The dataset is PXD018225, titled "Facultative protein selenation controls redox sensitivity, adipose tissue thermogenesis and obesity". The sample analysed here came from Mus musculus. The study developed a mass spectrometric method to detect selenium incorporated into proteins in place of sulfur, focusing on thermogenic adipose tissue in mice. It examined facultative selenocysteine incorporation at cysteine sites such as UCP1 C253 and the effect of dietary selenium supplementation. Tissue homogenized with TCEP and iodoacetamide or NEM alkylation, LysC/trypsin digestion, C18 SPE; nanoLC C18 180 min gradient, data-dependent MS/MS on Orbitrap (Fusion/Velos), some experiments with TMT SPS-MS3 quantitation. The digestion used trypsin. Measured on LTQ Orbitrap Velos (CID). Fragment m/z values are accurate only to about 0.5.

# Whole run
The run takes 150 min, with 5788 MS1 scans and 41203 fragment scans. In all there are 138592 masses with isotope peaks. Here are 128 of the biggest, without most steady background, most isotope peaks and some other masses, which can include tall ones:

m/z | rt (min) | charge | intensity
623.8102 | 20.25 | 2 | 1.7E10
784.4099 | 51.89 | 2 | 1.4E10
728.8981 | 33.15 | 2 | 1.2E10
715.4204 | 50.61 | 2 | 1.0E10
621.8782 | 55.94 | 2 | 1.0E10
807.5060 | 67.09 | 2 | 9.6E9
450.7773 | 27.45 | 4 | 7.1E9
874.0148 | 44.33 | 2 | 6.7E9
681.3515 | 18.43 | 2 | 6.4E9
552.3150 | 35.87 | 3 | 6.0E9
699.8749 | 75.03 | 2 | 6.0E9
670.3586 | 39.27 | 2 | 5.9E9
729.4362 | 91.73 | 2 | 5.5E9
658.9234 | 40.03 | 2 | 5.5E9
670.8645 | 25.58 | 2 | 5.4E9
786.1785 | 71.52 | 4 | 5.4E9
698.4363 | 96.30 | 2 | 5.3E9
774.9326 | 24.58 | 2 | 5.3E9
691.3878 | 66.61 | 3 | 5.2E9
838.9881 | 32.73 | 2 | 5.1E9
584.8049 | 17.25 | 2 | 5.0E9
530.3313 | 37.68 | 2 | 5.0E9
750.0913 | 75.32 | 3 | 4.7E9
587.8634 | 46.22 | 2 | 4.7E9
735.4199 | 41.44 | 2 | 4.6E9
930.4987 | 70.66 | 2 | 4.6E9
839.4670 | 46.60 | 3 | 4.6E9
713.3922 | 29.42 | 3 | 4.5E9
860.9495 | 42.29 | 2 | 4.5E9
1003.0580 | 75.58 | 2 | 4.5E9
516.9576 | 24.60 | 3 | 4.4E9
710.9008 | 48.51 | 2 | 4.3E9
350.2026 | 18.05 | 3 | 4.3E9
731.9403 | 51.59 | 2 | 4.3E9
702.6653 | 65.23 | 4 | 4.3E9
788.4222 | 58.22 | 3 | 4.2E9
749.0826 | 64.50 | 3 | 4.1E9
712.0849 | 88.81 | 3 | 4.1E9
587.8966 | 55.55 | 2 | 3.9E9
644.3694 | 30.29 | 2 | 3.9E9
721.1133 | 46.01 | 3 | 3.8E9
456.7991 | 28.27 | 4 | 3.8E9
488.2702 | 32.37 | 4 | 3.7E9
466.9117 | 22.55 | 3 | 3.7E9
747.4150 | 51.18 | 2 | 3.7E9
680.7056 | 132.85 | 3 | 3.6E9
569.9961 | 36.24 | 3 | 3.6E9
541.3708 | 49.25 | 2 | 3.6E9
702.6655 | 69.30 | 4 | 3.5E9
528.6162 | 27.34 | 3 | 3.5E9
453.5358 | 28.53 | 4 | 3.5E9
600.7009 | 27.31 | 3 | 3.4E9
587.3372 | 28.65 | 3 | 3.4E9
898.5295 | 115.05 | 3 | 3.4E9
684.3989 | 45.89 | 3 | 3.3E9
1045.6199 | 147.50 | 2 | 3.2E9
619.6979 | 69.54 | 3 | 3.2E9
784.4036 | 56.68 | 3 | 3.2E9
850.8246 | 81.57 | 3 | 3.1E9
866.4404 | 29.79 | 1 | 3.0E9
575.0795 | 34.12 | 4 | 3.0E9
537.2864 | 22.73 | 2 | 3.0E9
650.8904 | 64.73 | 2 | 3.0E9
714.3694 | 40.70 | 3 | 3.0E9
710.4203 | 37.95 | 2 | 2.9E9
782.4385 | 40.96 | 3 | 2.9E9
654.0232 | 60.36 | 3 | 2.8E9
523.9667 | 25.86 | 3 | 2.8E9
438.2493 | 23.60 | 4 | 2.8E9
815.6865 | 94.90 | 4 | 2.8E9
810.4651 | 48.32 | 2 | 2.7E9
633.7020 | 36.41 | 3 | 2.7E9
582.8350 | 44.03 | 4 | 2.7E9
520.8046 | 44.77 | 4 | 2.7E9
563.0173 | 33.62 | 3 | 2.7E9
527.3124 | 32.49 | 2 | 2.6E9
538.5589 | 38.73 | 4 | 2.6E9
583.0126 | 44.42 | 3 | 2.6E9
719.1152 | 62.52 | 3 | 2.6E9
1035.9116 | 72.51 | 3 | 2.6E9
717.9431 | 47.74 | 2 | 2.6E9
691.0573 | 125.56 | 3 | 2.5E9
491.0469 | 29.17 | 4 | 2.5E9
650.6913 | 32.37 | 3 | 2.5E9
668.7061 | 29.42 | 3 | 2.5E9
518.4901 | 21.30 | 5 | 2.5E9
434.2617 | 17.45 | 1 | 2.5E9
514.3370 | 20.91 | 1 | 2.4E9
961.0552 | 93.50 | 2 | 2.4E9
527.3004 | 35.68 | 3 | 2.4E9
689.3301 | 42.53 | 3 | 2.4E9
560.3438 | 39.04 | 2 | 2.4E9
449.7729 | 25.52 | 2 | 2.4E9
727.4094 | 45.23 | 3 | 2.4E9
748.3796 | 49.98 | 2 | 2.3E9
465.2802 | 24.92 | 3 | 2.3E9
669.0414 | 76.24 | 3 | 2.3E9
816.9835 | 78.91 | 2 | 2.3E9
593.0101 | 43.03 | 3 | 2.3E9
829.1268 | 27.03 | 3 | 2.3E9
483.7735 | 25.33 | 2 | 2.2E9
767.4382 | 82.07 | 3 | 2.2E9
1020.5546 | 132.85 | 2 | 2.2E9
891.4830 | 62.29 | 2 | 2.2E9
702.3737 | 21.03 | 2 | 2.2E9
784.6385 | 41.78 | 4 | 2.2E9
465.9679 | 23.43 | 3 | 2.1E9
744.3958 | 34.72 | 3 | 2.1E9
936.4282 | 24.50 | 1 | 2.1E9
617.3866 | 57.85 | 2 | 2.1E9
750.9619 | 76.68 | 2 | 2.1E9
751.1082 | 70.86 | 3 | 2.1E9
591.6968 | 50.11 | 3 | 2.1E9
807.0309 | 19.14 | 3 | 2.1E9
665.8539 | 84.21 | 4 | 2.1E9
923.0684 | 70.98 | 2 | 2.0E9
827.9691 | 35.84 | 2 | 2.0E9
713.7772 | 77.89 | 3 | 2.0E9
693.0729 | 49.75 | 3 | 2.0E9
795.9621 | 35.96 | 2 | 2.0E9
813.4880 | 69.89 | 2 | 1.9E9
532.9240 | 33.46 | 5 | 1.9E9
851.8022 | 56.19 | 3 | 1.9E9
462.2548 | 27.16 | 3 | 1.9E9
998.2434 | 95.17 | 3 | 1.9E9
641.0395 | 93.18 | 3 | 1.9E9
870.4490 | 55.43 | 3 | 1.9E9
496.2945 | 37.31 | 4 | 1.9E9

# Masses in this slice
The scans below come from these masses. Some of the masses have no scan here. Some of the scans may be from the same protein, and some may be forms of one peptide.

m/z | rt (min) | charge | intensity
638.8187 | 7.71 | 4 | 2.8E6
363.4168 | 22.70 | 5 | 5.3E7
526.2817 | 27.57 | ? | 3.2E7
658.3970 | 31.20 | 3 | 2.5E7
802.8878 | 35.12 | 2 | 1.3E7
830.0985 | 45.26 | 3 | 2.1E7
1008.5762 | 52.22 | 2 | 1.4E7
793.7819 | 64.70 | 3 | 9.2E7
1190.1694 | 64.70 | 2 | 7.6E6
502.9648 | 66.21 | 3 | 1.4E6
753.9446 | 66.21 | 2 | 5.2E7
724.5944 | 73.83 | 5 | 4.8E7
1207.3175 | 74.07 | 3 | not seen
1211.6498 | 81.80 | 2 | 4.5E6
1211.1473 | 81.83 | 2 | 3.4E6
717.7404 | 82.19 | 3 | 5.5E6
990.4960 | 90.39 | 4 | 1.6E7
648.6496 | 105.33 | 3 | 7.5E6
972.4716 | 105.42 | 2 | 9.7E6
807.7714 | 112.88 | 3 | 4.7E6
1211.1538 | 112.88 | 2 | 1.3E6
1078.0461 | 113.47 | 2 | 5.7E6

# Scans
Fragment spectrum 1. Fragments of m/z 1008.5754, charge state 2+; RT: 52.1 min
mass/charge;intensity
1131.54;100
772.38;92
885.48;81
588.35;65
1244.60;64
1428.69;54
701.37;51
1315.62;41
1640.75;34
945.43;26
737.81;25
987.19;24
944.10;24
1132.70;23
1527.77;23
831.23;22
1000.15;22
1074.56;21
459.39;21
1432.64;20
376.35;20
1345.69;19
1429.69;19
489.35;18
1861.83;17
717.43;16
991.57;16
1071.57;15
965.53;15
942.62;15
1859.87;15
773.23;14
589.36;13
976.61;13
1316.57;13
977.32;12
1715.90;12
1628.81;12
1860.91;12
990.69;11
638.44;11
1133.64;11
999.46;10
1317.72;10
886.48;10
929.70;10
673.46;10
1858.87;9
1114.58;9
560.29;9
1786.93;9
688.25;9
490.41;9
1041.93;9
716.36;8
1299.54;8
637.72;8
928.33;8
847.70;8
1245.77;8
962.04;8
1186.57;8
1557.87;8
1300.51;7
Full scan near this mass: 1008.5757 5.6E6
Peak annotations:
1131.54 y8
772.38 b6
885.48 b7
588.35 y3
1244.60 y9
1428.69 y11 or b12
701.37 b5
1315.62 y10
1640.75 b14
945.43 y6
1132.70 y8+i
1527.77 b13
1074.56 y7
376.35 y1
489.35 y2
717.43 y4
1071.57 b9
942.62 b8
773.23 b6+i
589.36 y3+i
1316.57 y10+i
1715.90 y14
1628.81 y13
999.46 prec-H2O²⁺
886.48 b7+i
1114.58 y8-NH3
560.29 a4
1299.54 b11
1245.77 y9+i
1557.87 y12
1300.51 b11+i
Interpretation: (tmt)-ASAELALGENNEVLK(tmt), 99%
Source protein: Aspartate aminotransferase, mitochondrial (Got2, P05202)

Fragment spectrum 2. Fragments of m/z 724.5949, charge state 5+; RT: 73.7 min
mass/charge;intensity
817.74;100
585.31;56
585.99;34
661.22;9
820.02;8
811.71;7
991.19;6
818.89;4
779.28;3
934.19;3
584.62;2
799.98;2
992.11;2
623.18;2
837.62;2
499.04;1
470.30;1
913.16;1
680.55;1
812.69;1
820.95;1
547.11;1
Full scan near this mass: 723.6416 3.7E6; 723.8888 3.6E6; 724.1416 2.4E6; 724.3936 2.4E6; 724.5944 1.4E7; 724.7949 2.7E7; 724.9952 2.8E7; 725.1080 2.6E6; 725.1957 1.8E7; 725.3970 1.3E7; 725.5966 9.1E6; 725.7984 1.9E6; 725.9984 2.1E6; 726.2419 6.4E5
Peak annotations:
817.74 b20³⁺
585.31 y13³⁺ or y7²⁺
661.22 b15³⁺
820.02 y12²⁺
991.19 b15²⁺
779.28 b19³⁺
Interpretation: (tmt)-IPEQSVLLLHAC(nem)AHNPTGVDPRPEQWK(tmt), 90%
Source protein: Aspartate aminotransferase, mitochondrial (Got2, P05202)

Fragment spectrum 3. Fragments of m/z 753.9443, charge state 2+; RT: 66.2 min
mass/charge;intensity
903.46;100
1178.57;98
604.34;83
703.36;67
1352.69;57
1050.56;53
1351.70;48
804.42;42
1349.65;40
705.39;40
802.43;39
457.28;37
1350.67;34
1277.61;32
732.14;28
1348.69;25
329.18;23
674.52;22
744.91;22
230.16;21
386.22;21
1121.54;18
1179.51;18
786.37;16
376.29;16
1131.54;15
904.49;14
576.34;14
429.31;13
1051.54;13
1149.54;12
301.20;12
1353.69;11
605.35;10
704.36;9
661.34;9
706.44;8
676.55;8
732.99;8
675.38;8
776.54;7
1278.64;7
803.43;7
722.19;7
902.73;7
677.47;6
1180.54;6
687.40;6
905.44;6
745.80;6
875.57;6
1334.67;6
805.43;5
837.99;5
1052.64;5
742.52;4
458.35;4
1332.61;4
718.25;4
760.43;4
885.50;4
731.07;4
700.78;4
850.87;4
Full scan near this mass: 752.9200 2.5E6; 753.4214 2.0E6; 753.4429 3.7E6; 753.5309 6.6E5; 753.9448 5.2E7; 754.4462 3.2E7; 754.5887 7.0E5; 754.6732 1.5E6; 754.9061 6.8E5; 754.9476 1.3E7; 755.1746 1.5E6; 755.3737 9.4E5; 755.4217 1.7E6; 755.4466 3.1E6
Peak annotations:
903.46 y5
1178.57 y8
604.34 y2 or b4
703.36 y3
1050.56 y6
804.42 b6
705.39 b5
802.43 y4
457.28 b3
329.18 b1
744.91 prec-H2O²⁺
386.22 b2
1121.54 y7
1179.51 y8+i
786.37 b6-H2O
376.29 y1
1131.54 b8
904.49 y5+i
576.34 a4
429.31 a3
1051.54 y6+i
301.20 a1
704.36 y3+i
706.44 b5+i
776.54 a6
803.43 y4+i
687.40 b5-H2O
875.57 a7
805.43 b6+i
458.35 b3+i
Interpretation: (tmt)-VGAFTVVC(nem)K(tmt), 99%
Source protein: Aspartate aminotransferase, mitochondrial (Got2, P05202)

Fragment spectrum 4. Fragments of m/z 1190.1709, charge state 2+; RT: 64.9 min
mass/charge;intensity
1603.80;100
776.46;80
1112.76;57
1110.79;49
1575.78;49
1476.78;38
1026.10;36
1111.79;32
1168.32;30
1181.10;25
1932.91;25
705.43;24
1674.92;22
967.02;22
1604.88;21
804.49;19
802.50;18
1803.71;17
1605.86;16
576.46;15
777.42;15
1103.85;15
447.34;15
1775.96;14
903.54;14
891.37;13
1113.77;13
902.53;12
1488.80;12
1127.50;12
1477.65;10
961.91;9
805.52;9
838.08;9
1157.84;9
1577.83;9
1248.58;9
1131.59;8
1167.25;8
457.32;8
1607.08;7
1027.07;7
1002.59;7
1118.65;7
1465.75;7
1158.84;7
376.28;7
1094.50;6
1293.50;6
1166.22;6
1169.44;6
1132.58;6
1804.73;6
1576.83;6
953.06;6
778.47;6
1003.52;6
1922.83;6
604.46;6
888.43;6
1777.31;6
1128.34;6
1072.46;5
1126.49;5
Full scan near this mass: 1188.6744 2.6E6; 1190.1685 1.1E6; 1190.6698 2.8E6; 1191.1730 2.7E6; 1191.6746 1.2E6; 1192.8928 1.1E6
Relative to scan 3, the neutral mass is about 872.45 Da heavier. The peaks in common include scan 3's b3, b6, b8 and y1. Moved by the same mass: that scan's y3 to 1575.78 (y9 here), y5 to 1775.96 (y11 here).
Peak annotations:
1603.80 b10
776.46 y5
1575.78 y9
1476.78 y8
1026.10 y14²⁺
1181.10 prec-H2O²⁺
1932.91 b13
705.43 y4 or b5
1674.92 y10 or b11
967.02 b13²⁺
1604.88 b10+i
804.49 b6
802.50 b10²⁺
576.46 y3 or a4
777.42 y5+i
447.34 y2
1775.96 y11
903.54 b7
891.37 y6
902.53 b12²⁺
1488.80 b9
1477.65 y8+i
961.91 y12²⁺
805.52 b6+i
838.08 y10²⁺ or b11²⁺
1248.58 y7
1131.59 b8
457.32 b3
1002.59 b14²⁺
376.28 y1
1132.58 b8+i
1576.83 y9+i
953.06 y12-H2O²⁺
604.46 b4
888.43 y11²⁺
Interpretation: (tmt)-VGAFTVVC(nem)K(tmt)DAEEAK(tmt), 99%
Source protein: Aspartate aminotransferase, mitochondrial (Got2, P05202)

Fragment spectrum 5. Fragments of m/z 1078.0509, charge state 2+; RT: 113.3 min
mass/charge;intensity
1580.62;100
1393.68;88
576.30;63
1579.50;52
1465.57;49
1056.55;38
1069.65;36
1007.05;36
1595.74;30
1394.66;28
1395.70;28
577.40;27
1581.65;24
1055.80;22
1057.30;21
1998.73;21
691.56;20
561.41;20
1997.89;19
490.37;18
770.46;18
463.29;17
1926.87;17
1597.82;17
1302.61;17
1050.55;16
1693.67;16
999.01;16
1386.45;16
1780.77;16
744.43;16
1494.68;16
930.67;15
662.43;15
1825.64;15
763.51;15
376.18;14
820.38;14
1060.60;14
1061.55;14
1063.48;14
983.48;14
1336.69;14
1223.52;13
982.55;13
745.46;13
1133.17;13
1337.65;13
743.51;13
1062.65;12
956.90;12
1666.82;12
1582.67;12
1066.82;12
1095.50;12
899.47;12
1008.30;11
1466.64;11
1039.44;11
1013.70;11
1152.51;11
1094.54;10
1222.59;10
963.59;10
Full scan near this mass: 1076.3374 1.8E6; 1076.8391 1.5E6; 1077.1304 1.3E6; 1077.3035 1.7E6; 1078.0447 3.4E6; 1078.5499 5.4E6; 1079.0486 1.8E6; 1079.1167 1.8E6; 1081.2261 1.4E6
Peak annotations:
576.30 y3
1579.50 b12
1007.05 b6
577.40 y3+i
691.56 y4
770.46 y12²⁺
463.29 y2
763.51 b4
376.18 y1
820.38 y5
1094.54 b7
1222.59 b9
Interpretation: (tmt)-TC(nem)GFD(-h2o)FSGALEDISK(tmt), 40%; or (tmt)-T(-h2o)C(nem)GFDFSGALEDISK(tmt), 35%; or (tmt)-TC(nem)GFDFS(-h2o)GALEDISK(tmt), 10%; or something else, 15%
Positional isomers that this scan does not fully resolve.
Source protein: Aspartate aminotransferase, mitochondrial (Got2, P05202)

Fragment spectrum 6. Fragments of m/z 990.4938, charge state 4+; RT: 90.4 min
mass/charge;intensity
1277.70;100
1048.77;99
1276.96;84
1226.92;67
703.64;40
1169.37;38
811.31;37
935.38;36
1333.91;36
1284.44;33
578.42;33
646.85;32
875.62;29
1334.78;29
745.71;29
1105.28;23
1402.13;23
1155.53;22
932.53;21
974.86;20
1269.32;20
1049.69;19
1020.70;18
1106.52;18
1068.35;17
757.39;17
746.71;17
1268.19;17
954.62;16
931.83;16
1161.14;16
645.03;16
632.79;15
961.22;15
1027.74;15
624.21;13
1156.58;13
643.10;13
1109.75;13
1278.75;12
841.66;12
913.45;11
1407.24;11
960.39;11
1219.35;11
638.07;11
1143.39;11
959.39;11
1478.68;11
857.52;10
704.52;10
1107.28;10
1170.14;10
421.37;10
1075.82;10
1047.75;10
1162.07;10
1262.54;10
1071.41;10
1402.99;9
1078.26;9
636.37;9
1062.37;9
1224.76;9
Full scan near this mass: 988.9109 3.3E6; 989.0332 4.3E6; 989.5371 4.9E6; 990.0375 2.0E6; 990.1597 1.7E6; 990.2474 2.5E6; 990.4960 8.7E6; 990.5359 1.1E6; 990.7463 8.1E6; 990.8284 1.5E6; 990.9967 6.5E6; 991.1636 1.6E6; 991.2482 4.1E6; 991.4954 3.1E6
Peak annotations:
1048.77 y15²⁺
1276.96 y19²⁺
1226.92 y18²⁺
703.64 b10²⁺
1169.37 y17²⁺
811.31 b12²⁺
935.38 y21³⁺
1333.91 y20²⁺
1284.44 y9
578.42 b8²⁺
646.85 b9²⁺
875.62 b13²⁺
1105.28 y16²⁺
1402.13 y21²⁺
1155.53 b8
757.39 y6
954.62 y13²⁺
931.83 b14²⁺
1156.58 b8+i
643.10 y9²⁺
960.39 b15²⁺
1143.39 b25³⁺
421.37 b6²⁺
Interpretation: (tmt)-EGSSHNWQHITDQIGMFC(nem)FTGLK(tmt)PEQVER as its M+1 isotope, 90%; or (tmt)-EGSSHNWQHITDQ(deam)IGMFC(nem)FTGLK(tmt)PEQVER, 5%
The extra dalton could be deamidation or an isotope peak.
Source protein: Aspartate aminotransferase, mitochondrial (Got2, P05202)

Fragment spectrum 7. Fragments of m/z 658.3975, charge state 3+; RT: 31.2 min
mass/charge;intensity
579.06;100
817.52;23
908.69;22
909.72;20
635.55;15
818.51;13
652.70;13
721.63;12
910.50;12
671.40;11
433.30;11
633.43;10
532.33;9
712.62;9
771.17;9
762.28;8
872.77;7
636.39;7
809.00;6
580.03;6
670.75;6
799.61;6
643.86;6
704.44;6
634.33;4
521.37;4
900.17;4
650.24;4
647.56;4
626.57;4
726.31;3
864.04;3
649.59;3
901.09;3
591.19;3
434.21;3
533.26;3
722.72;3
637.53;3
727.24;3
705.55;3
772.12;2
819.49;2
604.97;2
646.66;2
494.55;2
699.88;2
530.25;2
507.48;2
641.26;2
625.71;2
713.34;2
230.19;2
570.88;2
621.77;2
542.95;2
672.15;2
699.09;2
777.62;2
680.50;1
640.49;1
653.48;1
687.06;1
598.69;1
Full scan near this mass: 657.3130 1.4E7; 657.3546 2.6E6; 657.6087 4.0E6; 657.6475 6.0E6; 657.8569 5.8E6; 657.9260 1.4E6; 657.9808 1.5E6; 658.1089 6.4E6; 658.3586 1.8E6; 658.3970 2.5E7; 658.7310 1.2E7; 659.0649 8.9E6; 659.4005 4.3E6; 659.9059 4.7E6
Peak annotations:
579.06 b5²⁺
817.52 y6
635.55 b6²⁺
818.51 y6+i
652.70 prec-H2O³⁺
721.63 b8²⁺
433.30 y2
633.43 y4
532.33 y3
712.62 b8-H2O²⁺
771.17 b9²⁺
762.28 b9-H2O²⁺ or b9-NH3²⁺
704.44 y5
634.33 y4+i
434.21 y2+i
533.26 y3+i
705.55 y5+i
Interpretation: (tmt)-QYK(tmt)YDLATVGK(tmt), 99%
Source protein: GPI-anchor transamidase component GPAA1 (Gpaa1, Q9WTK3)

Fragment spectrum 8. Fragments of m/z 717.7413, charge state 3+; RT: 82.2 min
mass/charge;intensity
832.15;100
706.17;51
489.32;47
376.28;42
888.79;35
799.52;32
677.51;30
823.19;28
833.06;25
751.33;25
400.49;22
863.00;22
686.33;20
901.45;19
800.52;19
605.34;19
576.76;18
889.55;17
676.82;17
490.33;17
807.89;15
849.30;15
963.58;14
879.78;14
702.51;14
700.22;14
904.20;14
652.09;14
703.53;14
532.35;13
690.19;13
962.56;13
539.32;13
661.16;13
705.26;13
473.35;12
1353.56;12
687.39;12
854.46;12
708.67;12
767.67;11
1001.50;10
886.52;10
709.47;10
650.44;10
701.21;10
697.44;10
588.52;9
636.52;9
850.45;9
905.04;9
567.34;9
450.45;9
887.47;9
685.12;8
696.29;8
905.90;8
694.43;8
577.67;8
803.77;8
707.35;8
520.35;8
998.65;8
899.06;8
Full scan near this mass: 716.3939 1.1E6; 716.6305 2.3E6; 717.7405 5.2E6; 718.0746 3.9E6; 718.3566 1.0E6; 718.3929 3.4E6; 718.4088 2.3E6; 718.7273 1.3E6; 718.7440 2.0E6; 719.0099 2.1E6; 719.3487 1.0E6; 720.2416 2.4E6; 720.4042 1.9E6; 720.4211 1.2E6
Peak annotations:
832.15 b13²⁺
489.32 y2
376.28 y1
888.79 b14²⁺
799.52 y5
400.49 y5²⁺
686.33 b4
800.52 y5+i
676.82 b10²⁺
490.33 y2+i
702.51 y4
652.09 y10²⁺
532.35 b7²⁺
962.56 b6
1001.50 y7
886.52 y6
588.52 y3
Interpretation: (tmt)-EDLVYLTSDSPNVLK(tmt), 99%
Source protein: tRNA methyltransferase 10 homolog A (Trmt10a, Q8C1Z8)

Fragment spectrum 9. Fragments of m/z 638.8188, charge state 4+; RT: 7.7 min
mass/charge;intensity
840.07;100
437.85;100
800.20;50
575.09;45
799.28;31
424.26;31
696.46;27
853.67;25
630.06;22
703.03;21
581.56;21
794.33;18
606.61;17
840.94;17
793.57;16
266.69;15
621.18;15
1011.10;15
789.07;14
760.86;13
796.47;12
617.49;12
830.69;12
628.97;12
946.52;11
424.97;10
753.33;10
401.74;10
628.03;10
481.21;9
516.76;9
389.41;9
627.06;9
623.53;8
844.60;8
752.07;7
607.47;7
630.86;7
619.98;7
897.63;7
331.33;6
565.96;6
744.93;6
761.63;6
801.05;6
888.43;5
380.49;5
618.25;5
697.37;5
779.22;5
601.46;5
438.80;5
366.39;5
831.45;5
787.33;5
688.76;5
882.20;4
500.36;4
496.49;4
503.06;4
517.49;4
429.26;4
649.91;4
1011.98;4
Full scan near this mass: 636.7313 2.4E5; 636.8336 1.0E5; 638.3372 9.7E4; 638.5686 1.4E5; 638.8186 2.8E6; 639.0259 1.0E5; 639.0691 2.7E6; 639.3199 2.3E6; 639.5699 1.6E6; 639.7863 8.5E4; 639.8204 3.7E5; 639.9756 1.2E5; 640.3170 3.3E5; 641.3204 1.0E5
Peak annotations:
840.07 y13²⁺
437.85 b5²⁺
575.09 y8²⁺
424.26 y5²⁺
696.46 y10²⁺
853.67 b13²⁺
703.03 b10²⁺
581.56 b8²⁺
793.57 b17³⁺
266.69 y2²⁺
1011.10 b16²⁺
789.07 b12²⁺
760.86 y11²⁺
796.47 y12²⁺
617.49 a3
946.52 b15²⁺
753.33 b11²⁺
481.21 b6²⁺
516.76 b7²⁺
897.63 y14²⁺
331.33 y3²⁺
882.20 b14²⁺
500.36 b2-NH3
Interpretation: (tmt)-RMQNDSAENETAEGEEK(tmt)R, 99%
Source protein: Caldesmon 1 (Cald1, E9QA16)

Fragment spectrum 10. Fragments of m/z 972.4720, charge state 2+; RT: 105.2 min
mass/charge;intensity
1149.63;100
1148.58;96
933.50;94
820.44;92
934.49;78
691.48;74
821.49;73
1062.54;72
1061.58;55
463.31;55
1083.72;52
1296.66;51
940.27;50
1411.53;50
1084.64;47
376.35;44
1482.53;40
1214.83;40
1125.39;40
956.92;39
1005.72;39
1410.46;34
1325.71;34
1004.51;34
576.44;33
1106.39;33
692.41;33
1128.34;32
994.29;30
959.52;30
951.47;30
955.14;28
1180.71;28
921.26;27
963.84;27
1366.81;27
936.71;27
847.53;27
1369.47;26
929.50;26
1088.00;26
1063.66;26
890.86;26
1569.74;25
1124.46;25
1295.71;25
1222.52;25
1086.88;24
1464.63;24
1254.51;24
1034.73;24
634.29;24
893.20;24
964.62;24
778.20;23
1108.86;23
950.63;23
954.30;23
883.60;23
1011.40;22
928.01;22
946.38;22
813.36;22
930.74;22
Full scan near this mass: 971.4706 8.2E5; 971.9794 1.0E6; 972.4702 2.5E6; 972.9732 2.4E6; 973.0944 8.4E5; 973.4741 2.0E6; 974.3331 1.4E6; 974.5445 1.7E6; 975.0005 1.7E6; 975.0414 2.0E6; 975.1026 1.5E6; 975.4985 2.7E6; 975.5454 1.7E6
Peak annotations:
1148.58 y9
933.50 y6
820.44 y5
691.48 y4
1061.58 y8
463.31 y2
940.27 b8
376.35 y1
1004.51 y7
576.44 y3
1106.39 b10-H2O
692.41 y4+i
1124.46 b10
1295.71 y10
778.20 b6-H2O
1011.40 b9
Interpretation: TC(nem)GFDFSGALEDISK(tmt), 99%
Source protein: Aspartate aminotransferase, mitochondrial (Got2, P05202)

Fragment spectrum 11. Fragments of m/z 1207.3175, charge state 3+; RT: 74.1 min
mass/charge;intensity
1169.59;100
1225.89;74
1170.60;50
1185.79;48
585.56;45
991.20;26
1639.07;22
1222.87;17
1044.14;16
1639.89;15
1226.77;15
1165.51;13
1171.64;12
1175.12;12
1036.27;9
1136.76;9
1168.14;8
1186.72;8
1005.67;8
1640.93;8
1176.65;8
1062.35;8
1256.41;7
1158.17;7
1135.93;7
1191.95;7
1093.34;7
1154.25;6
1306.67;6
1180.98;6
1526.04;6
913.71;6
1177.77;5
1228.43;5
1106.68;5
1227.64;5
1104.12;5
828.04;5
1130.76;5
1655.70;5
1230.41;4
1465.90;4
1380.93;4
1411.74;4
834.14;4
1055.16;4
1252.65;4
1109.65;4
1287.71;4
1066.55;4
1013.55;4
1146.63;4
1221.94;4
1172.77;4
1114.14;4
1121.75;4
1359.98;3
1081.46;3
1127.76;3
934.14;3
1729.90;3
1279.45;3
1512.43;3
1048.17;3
Peak annotations:
1225.89 b20²⁺
585.56 y13³⁺
991.20 b15²⁺
1639.07 y26²⁺
1222.87 b9
1168.14 b19²⁺
1256.41 y19²⁺
1465.90 b24²⁺
1109.65 b8
1359.98 b10
934.14 b14²⁺
1729.90 b13
Interpretation: (tmt)-IPEQSVLLLHAC(nem)AHNPTGVDPR(cit)PEQWK(tmt), 25%; or (tmt)-IPEQSVLLLHAC(nem)AHNPTGVDPRPEQWK(tmt) as its M+1 isotope, 15%; or (tmt)-IPEQSVLLLHAC(nem)AHNPTGVDPRPEQ(deam)WK(tmt), 15%; or something else, 45%
Source protein: Aspartate aminotransferase, mitochondrial (Got2, P05202), if the peptide is right

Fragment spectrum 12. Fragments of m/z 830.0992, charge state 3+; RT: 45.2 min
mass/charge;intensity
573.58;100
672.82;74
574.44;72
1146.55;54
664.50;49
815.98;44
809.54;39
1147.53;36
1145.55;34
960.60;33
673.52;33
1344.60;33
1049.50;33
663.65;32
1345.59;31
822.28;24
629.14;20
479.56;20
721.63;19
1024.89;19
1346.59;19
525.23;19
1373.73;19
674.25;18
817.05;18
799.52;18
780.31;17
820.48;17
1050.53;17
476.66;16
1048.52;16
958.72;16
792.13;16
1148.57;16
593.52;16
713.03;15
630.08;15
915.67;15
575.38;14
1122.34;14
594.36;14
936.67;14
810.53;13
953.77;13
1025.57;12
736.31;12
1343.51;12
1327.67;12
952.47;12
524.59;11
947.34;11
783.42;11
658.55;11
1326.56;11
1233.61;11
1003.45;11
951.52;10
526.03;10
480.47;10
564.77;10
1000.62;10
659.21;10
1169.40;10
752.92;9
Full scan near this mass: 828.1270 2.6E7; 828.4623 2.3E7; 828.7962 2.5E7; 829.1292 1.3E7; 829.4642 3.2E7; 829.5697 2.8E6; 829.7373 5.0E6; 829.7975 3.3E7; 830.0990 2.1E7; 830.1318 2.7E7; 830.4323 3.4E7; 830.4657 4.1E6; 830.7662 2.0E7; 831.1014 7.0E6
Peak annotations:
573.58 y8²⁺
672.82 b10²⁺ or y15³⁺
1145.55 y8
673.52 b5
663.65 b10-H2O²⁺
629.14 b9²⁺
479.56 b7²⁺
820.48 b6
1048.52 y7
593.52 b8²⁺
951.52 y6
Interpretation: (tmt)-GVSTVFHC(nem)ASPPPYSNNK(tmt), 95%
Source protein: Sterol-4-alpha-carboxylate 3-dehydrogenase, decarboxylating (Nsdhl, Q9R1J0)

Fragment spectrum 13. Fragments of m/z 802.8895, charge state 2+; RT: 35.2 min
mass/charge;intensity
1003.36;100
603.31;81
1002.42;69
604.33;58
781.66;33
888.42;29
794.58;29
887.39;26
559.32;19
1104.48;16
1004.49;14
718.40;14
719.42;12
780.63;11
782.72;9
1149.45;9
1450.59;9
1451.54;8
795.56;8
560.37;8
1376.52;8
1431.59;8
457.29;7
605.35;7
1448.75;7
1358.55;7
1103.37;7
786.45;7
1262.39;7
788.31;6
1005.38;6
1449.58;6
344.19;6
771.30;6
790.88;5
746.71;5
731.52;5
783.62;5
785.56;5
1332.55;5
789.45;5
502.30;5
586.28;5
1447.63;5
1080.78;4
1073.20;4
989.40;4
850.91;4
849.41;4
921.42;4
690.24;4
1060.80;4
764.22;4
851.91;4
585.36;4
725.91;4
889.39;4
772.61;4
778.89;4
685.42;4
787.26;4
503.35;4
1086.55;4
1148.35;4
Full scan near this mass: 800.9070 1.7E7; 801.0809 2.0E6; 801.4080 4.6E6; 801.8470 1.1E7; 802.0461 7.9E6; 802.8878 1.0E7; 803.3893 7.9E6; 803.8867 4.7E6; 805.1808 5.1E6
Peak annotations:
603.31 y5
1002.42 b6
887.39 b5
718.40 y6
457.29 b2
1103.37 b7
344.19 b1
502.30 y4
586.28 y5-NH3
585.36 y5-H2O
685.42 b3
1086.55 b7-NH3
Interpretation: (tmt)-NLC(nem)SDDTPMVR, 99%
Source protein: Serine/threonine-protein phosphatase 2A 65 kDa regulatory subunit A alpha isoform (Ppp2r1a, Q76MZ3)

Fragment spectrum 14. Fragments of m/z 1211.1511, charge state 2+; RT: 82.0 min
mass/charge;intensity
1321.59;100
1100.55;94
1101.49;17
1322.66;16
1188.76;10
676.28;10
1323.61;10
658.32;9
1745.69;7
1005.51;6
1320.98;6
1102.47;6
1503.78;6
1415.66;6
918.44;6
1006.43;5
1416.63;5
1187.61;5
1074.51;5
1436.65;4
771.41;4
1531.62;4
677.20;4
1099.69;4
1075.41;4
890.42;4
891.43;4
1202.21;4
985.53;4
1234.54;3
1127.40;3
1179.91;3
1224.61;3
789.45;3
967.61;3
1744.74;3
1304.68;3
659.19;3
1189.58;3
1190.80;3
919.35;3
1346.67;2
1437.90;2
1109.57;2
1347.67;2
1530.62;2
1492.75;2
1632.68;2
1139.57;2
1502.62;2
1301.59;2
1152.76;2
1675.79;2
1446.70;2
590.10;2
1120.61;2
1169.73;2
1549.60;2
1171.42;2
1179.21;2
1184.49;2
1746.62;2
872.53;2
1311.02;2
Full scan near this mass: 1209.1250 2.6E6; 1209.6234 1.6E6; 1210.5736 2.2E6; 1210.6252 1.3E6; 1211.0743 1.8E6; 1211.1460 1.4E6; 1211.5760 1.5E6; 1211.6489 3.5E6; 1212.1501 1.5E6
Peak annotations:
1321.59 y10
1100.55 b8
1101.49 b8+i
1322.66 y10+i
658.32 b4
1436.65 y11
771.41 b5
1202.21 prec-H2O²⁺
985.53 b7
1127.40 y8
1224.61 y9
967.61 b7-H2O
1304.68 y10-NH3
659.19 b4+i
1109.57 y8-H2O
872.53 b6
Interpretation: (tmt)-ELADITLDPPPNC(nem)SAGPK(tmt), 90%
Source protein: Ubiquitin-conjugating enzyme E2 E1 (Ube2e1, P52482)

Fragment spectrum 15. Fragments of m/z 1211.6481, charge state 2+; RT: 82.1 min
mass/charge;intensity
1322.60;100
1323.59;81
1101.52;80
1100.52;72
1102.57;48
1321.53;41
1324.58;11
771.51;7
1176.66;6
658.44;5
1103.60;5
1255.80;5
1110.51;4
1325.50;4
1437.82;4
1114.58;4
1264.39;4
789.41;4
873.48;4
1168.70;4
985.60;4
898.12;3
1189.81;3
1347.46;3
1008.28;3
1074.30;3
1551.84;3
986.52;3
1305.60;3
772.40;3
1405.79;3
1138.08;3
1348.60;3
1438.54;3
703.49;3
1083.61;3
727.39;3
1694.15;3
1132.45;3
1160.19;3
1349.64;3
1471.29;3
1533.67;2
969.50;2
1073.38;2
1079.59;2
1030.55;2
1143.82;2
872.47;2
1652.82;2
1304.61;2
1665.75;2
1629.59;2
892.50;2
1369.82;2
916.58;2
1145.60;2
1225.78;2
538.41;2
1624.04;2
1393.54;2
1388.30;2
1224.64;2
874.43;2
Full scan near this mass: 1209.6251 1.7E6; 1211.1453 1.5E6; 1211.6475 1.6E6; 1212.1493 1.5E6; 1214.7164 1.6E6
Peak annotations:
1100.52 b8
1321.53 y10
771.51 b5
658.44 b4
1110.51 y8-NH3
985.60 b7
772.40 b5+i
1030.55 y7
872.47 b6
1304.61 y10-NH3
916.58 y6
1224.64 y9
Interpretation: (tmt)-ELADITLDPPPNC(nem)SAGPK(tmt) as its M+1 isotope, 90%
Source protein: Ubiquitin-conjugating enzyme E2 E1 (Ube2e1, P52482)

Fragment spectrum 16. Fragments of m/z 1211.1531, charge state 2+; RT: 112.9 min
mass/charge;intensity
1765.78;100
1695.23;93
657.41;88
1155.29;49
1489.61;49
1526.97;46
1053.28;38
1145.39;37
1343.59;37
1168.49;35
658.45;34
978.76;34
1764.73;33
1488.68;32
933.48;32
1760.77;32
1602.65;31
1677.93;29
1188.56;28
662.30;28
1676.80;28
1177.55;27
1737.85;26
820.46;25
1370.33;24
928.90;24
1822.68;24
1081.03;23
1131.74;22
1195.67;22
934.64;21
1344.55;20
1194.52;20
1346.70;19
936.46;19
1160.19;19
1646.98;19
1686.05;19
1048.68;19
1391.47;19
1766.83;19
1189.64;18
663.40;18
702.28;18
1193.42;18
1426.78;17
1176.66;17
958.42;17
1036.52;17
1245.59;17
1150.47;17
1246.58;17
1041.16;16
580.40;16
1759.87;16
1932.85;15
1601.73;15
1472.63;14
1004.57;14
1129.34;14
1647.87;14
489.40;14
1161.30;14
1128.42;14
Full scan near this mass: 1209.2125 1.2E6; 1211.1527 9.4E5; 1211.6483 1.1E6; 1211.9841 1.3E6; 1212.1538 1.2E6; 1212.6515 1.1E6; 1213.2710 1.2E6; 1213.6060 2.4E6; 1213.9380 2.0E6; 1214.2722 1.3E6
Peak annotations:
657.41 y4
658.45 y4+i
1764.73 b12
1488.68 b10
933.48 y6
662.30 b4
820.46 y5
928.90 y13-H2O²⁺
934.64 y6+i
1048.68 y7
1176.66 y8
1245.59 b8
1246.58 b8+i
1759.87 y12
1932.85 b14
1601.73 b11
489.40 y2
Interpretation: (tmt)-FIGDLC(nem)NQQDLYPALK(tmt), 99%
Source protein: Sterol-4-alpha-carboxylate 3-dehydrogenase, decarboxylating (Nsdhl, Q9R1J0)

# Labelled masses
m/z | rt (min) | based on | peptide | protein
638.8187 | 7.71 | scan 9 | (tmt)-RMQNDSAENETAEGEEK(tmt)R | Cald1
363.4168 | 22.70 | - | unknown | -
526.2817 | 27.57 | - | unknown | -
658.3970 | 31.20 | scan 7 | (tmt)-QYK(tmt)YDLATVGK(tmt) | Gpaa1
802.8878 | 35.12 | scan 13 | (tmt)-NLC(nem)SDDTPMVR | Ppp2r1a
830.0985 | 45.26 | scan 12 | (tmt)-GVSTVFHC(nem)ASPPPYSNNK(tmt) | Nsdhl
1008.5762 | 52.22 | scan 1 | (tmt)-ASAELALGENNEVLK(tmt) | Got2
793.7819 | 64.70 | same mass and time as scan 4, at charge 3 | (tmt)-VGAFTVVC(nem)K(tmt)DAEEAK(tmt) | Got2
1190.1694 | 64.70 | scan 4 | (tmt)-VGAFTVVC(nem)K(tmt)DAEEAK(tmt) | Got2
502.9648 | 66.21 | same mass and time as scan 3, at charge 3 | (tmt)-VGAFTVVC(nem)K(tmt) | Got2
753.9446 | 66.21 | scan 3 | (tmt)-VGAFTVVC(nem)K(tmt) | Got2
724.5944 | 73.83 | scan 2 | (tmt)-IPEQSVLLLHAC(nem)AHNPTGVDPRPEQWK(tmt) | Got2
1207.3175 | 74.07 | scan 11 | (tmt)-IPEQSVLLLHAC(nem)AHNPTGVDPR(cit)PEQWK(tmt) (only a guess) | Got2, if the peptide is right
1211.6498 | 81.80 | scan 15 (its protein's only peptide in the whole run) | (tmt)-ELADITLDPPPNC(nem)SAGPK(tmt) as its M+1 isotope | Ube2e1 (rests on one peptide)
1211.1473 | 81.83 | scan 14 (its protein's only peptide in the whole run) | (tmt)-ELADITLDPPPNC(nem)SAGPK(tmt) | Ube2e1 (rests on one peptide)
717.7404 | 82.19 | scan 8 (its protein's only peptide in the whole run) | (tmt)-EDLVYLTSDSPNVLK(tmt) | Trmt10a (rests on one peptide)
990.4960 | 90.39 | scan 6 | (tmt)-EGSSHNWQHITDQIGMFC(nem)FTGLK(tmt)PEQVER as its M+1 isotope | Got2
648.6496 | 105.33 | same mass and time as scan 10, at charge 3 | TC(nem)GFDFSGALEDISK(tmt) | Got2
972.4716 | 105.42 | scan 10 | TC(nem)GFDFSGALEDISK(tmt) | Got2
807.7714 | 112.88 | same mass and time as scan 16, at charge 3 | (tmt)-FIGDLC(nem)NQQDLYPALK(tmt) | Nsdhl
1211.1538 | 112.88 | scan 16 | (tmt)-FIGDLC(nem)NQQDLYPALK(tmt) | Nsdhl
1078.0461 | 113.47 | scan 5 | (tmt)-TC(nem)GFD(-h2o)FSGALEDISK(tmt) (site uncertain) | Got2

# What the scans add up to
- Scans 1, 2, 3, 4, 5, 6 and 10: 6 peptides of Aspartate aminotransferase, mitochondrial (Got2, P05202). These scans cover residues 108-122, 186-227, 288-302 and 365-393 of its 430 residues. Scan 11 may belong here too.
- Scans 12 and 16: 2 peptides of Sterol-4-alpha-carboxylate 3-dehydrogenase, decarboxylating (Nsdhl, Q9R1J0). These scans cover residues 70-103 of its 362 residues.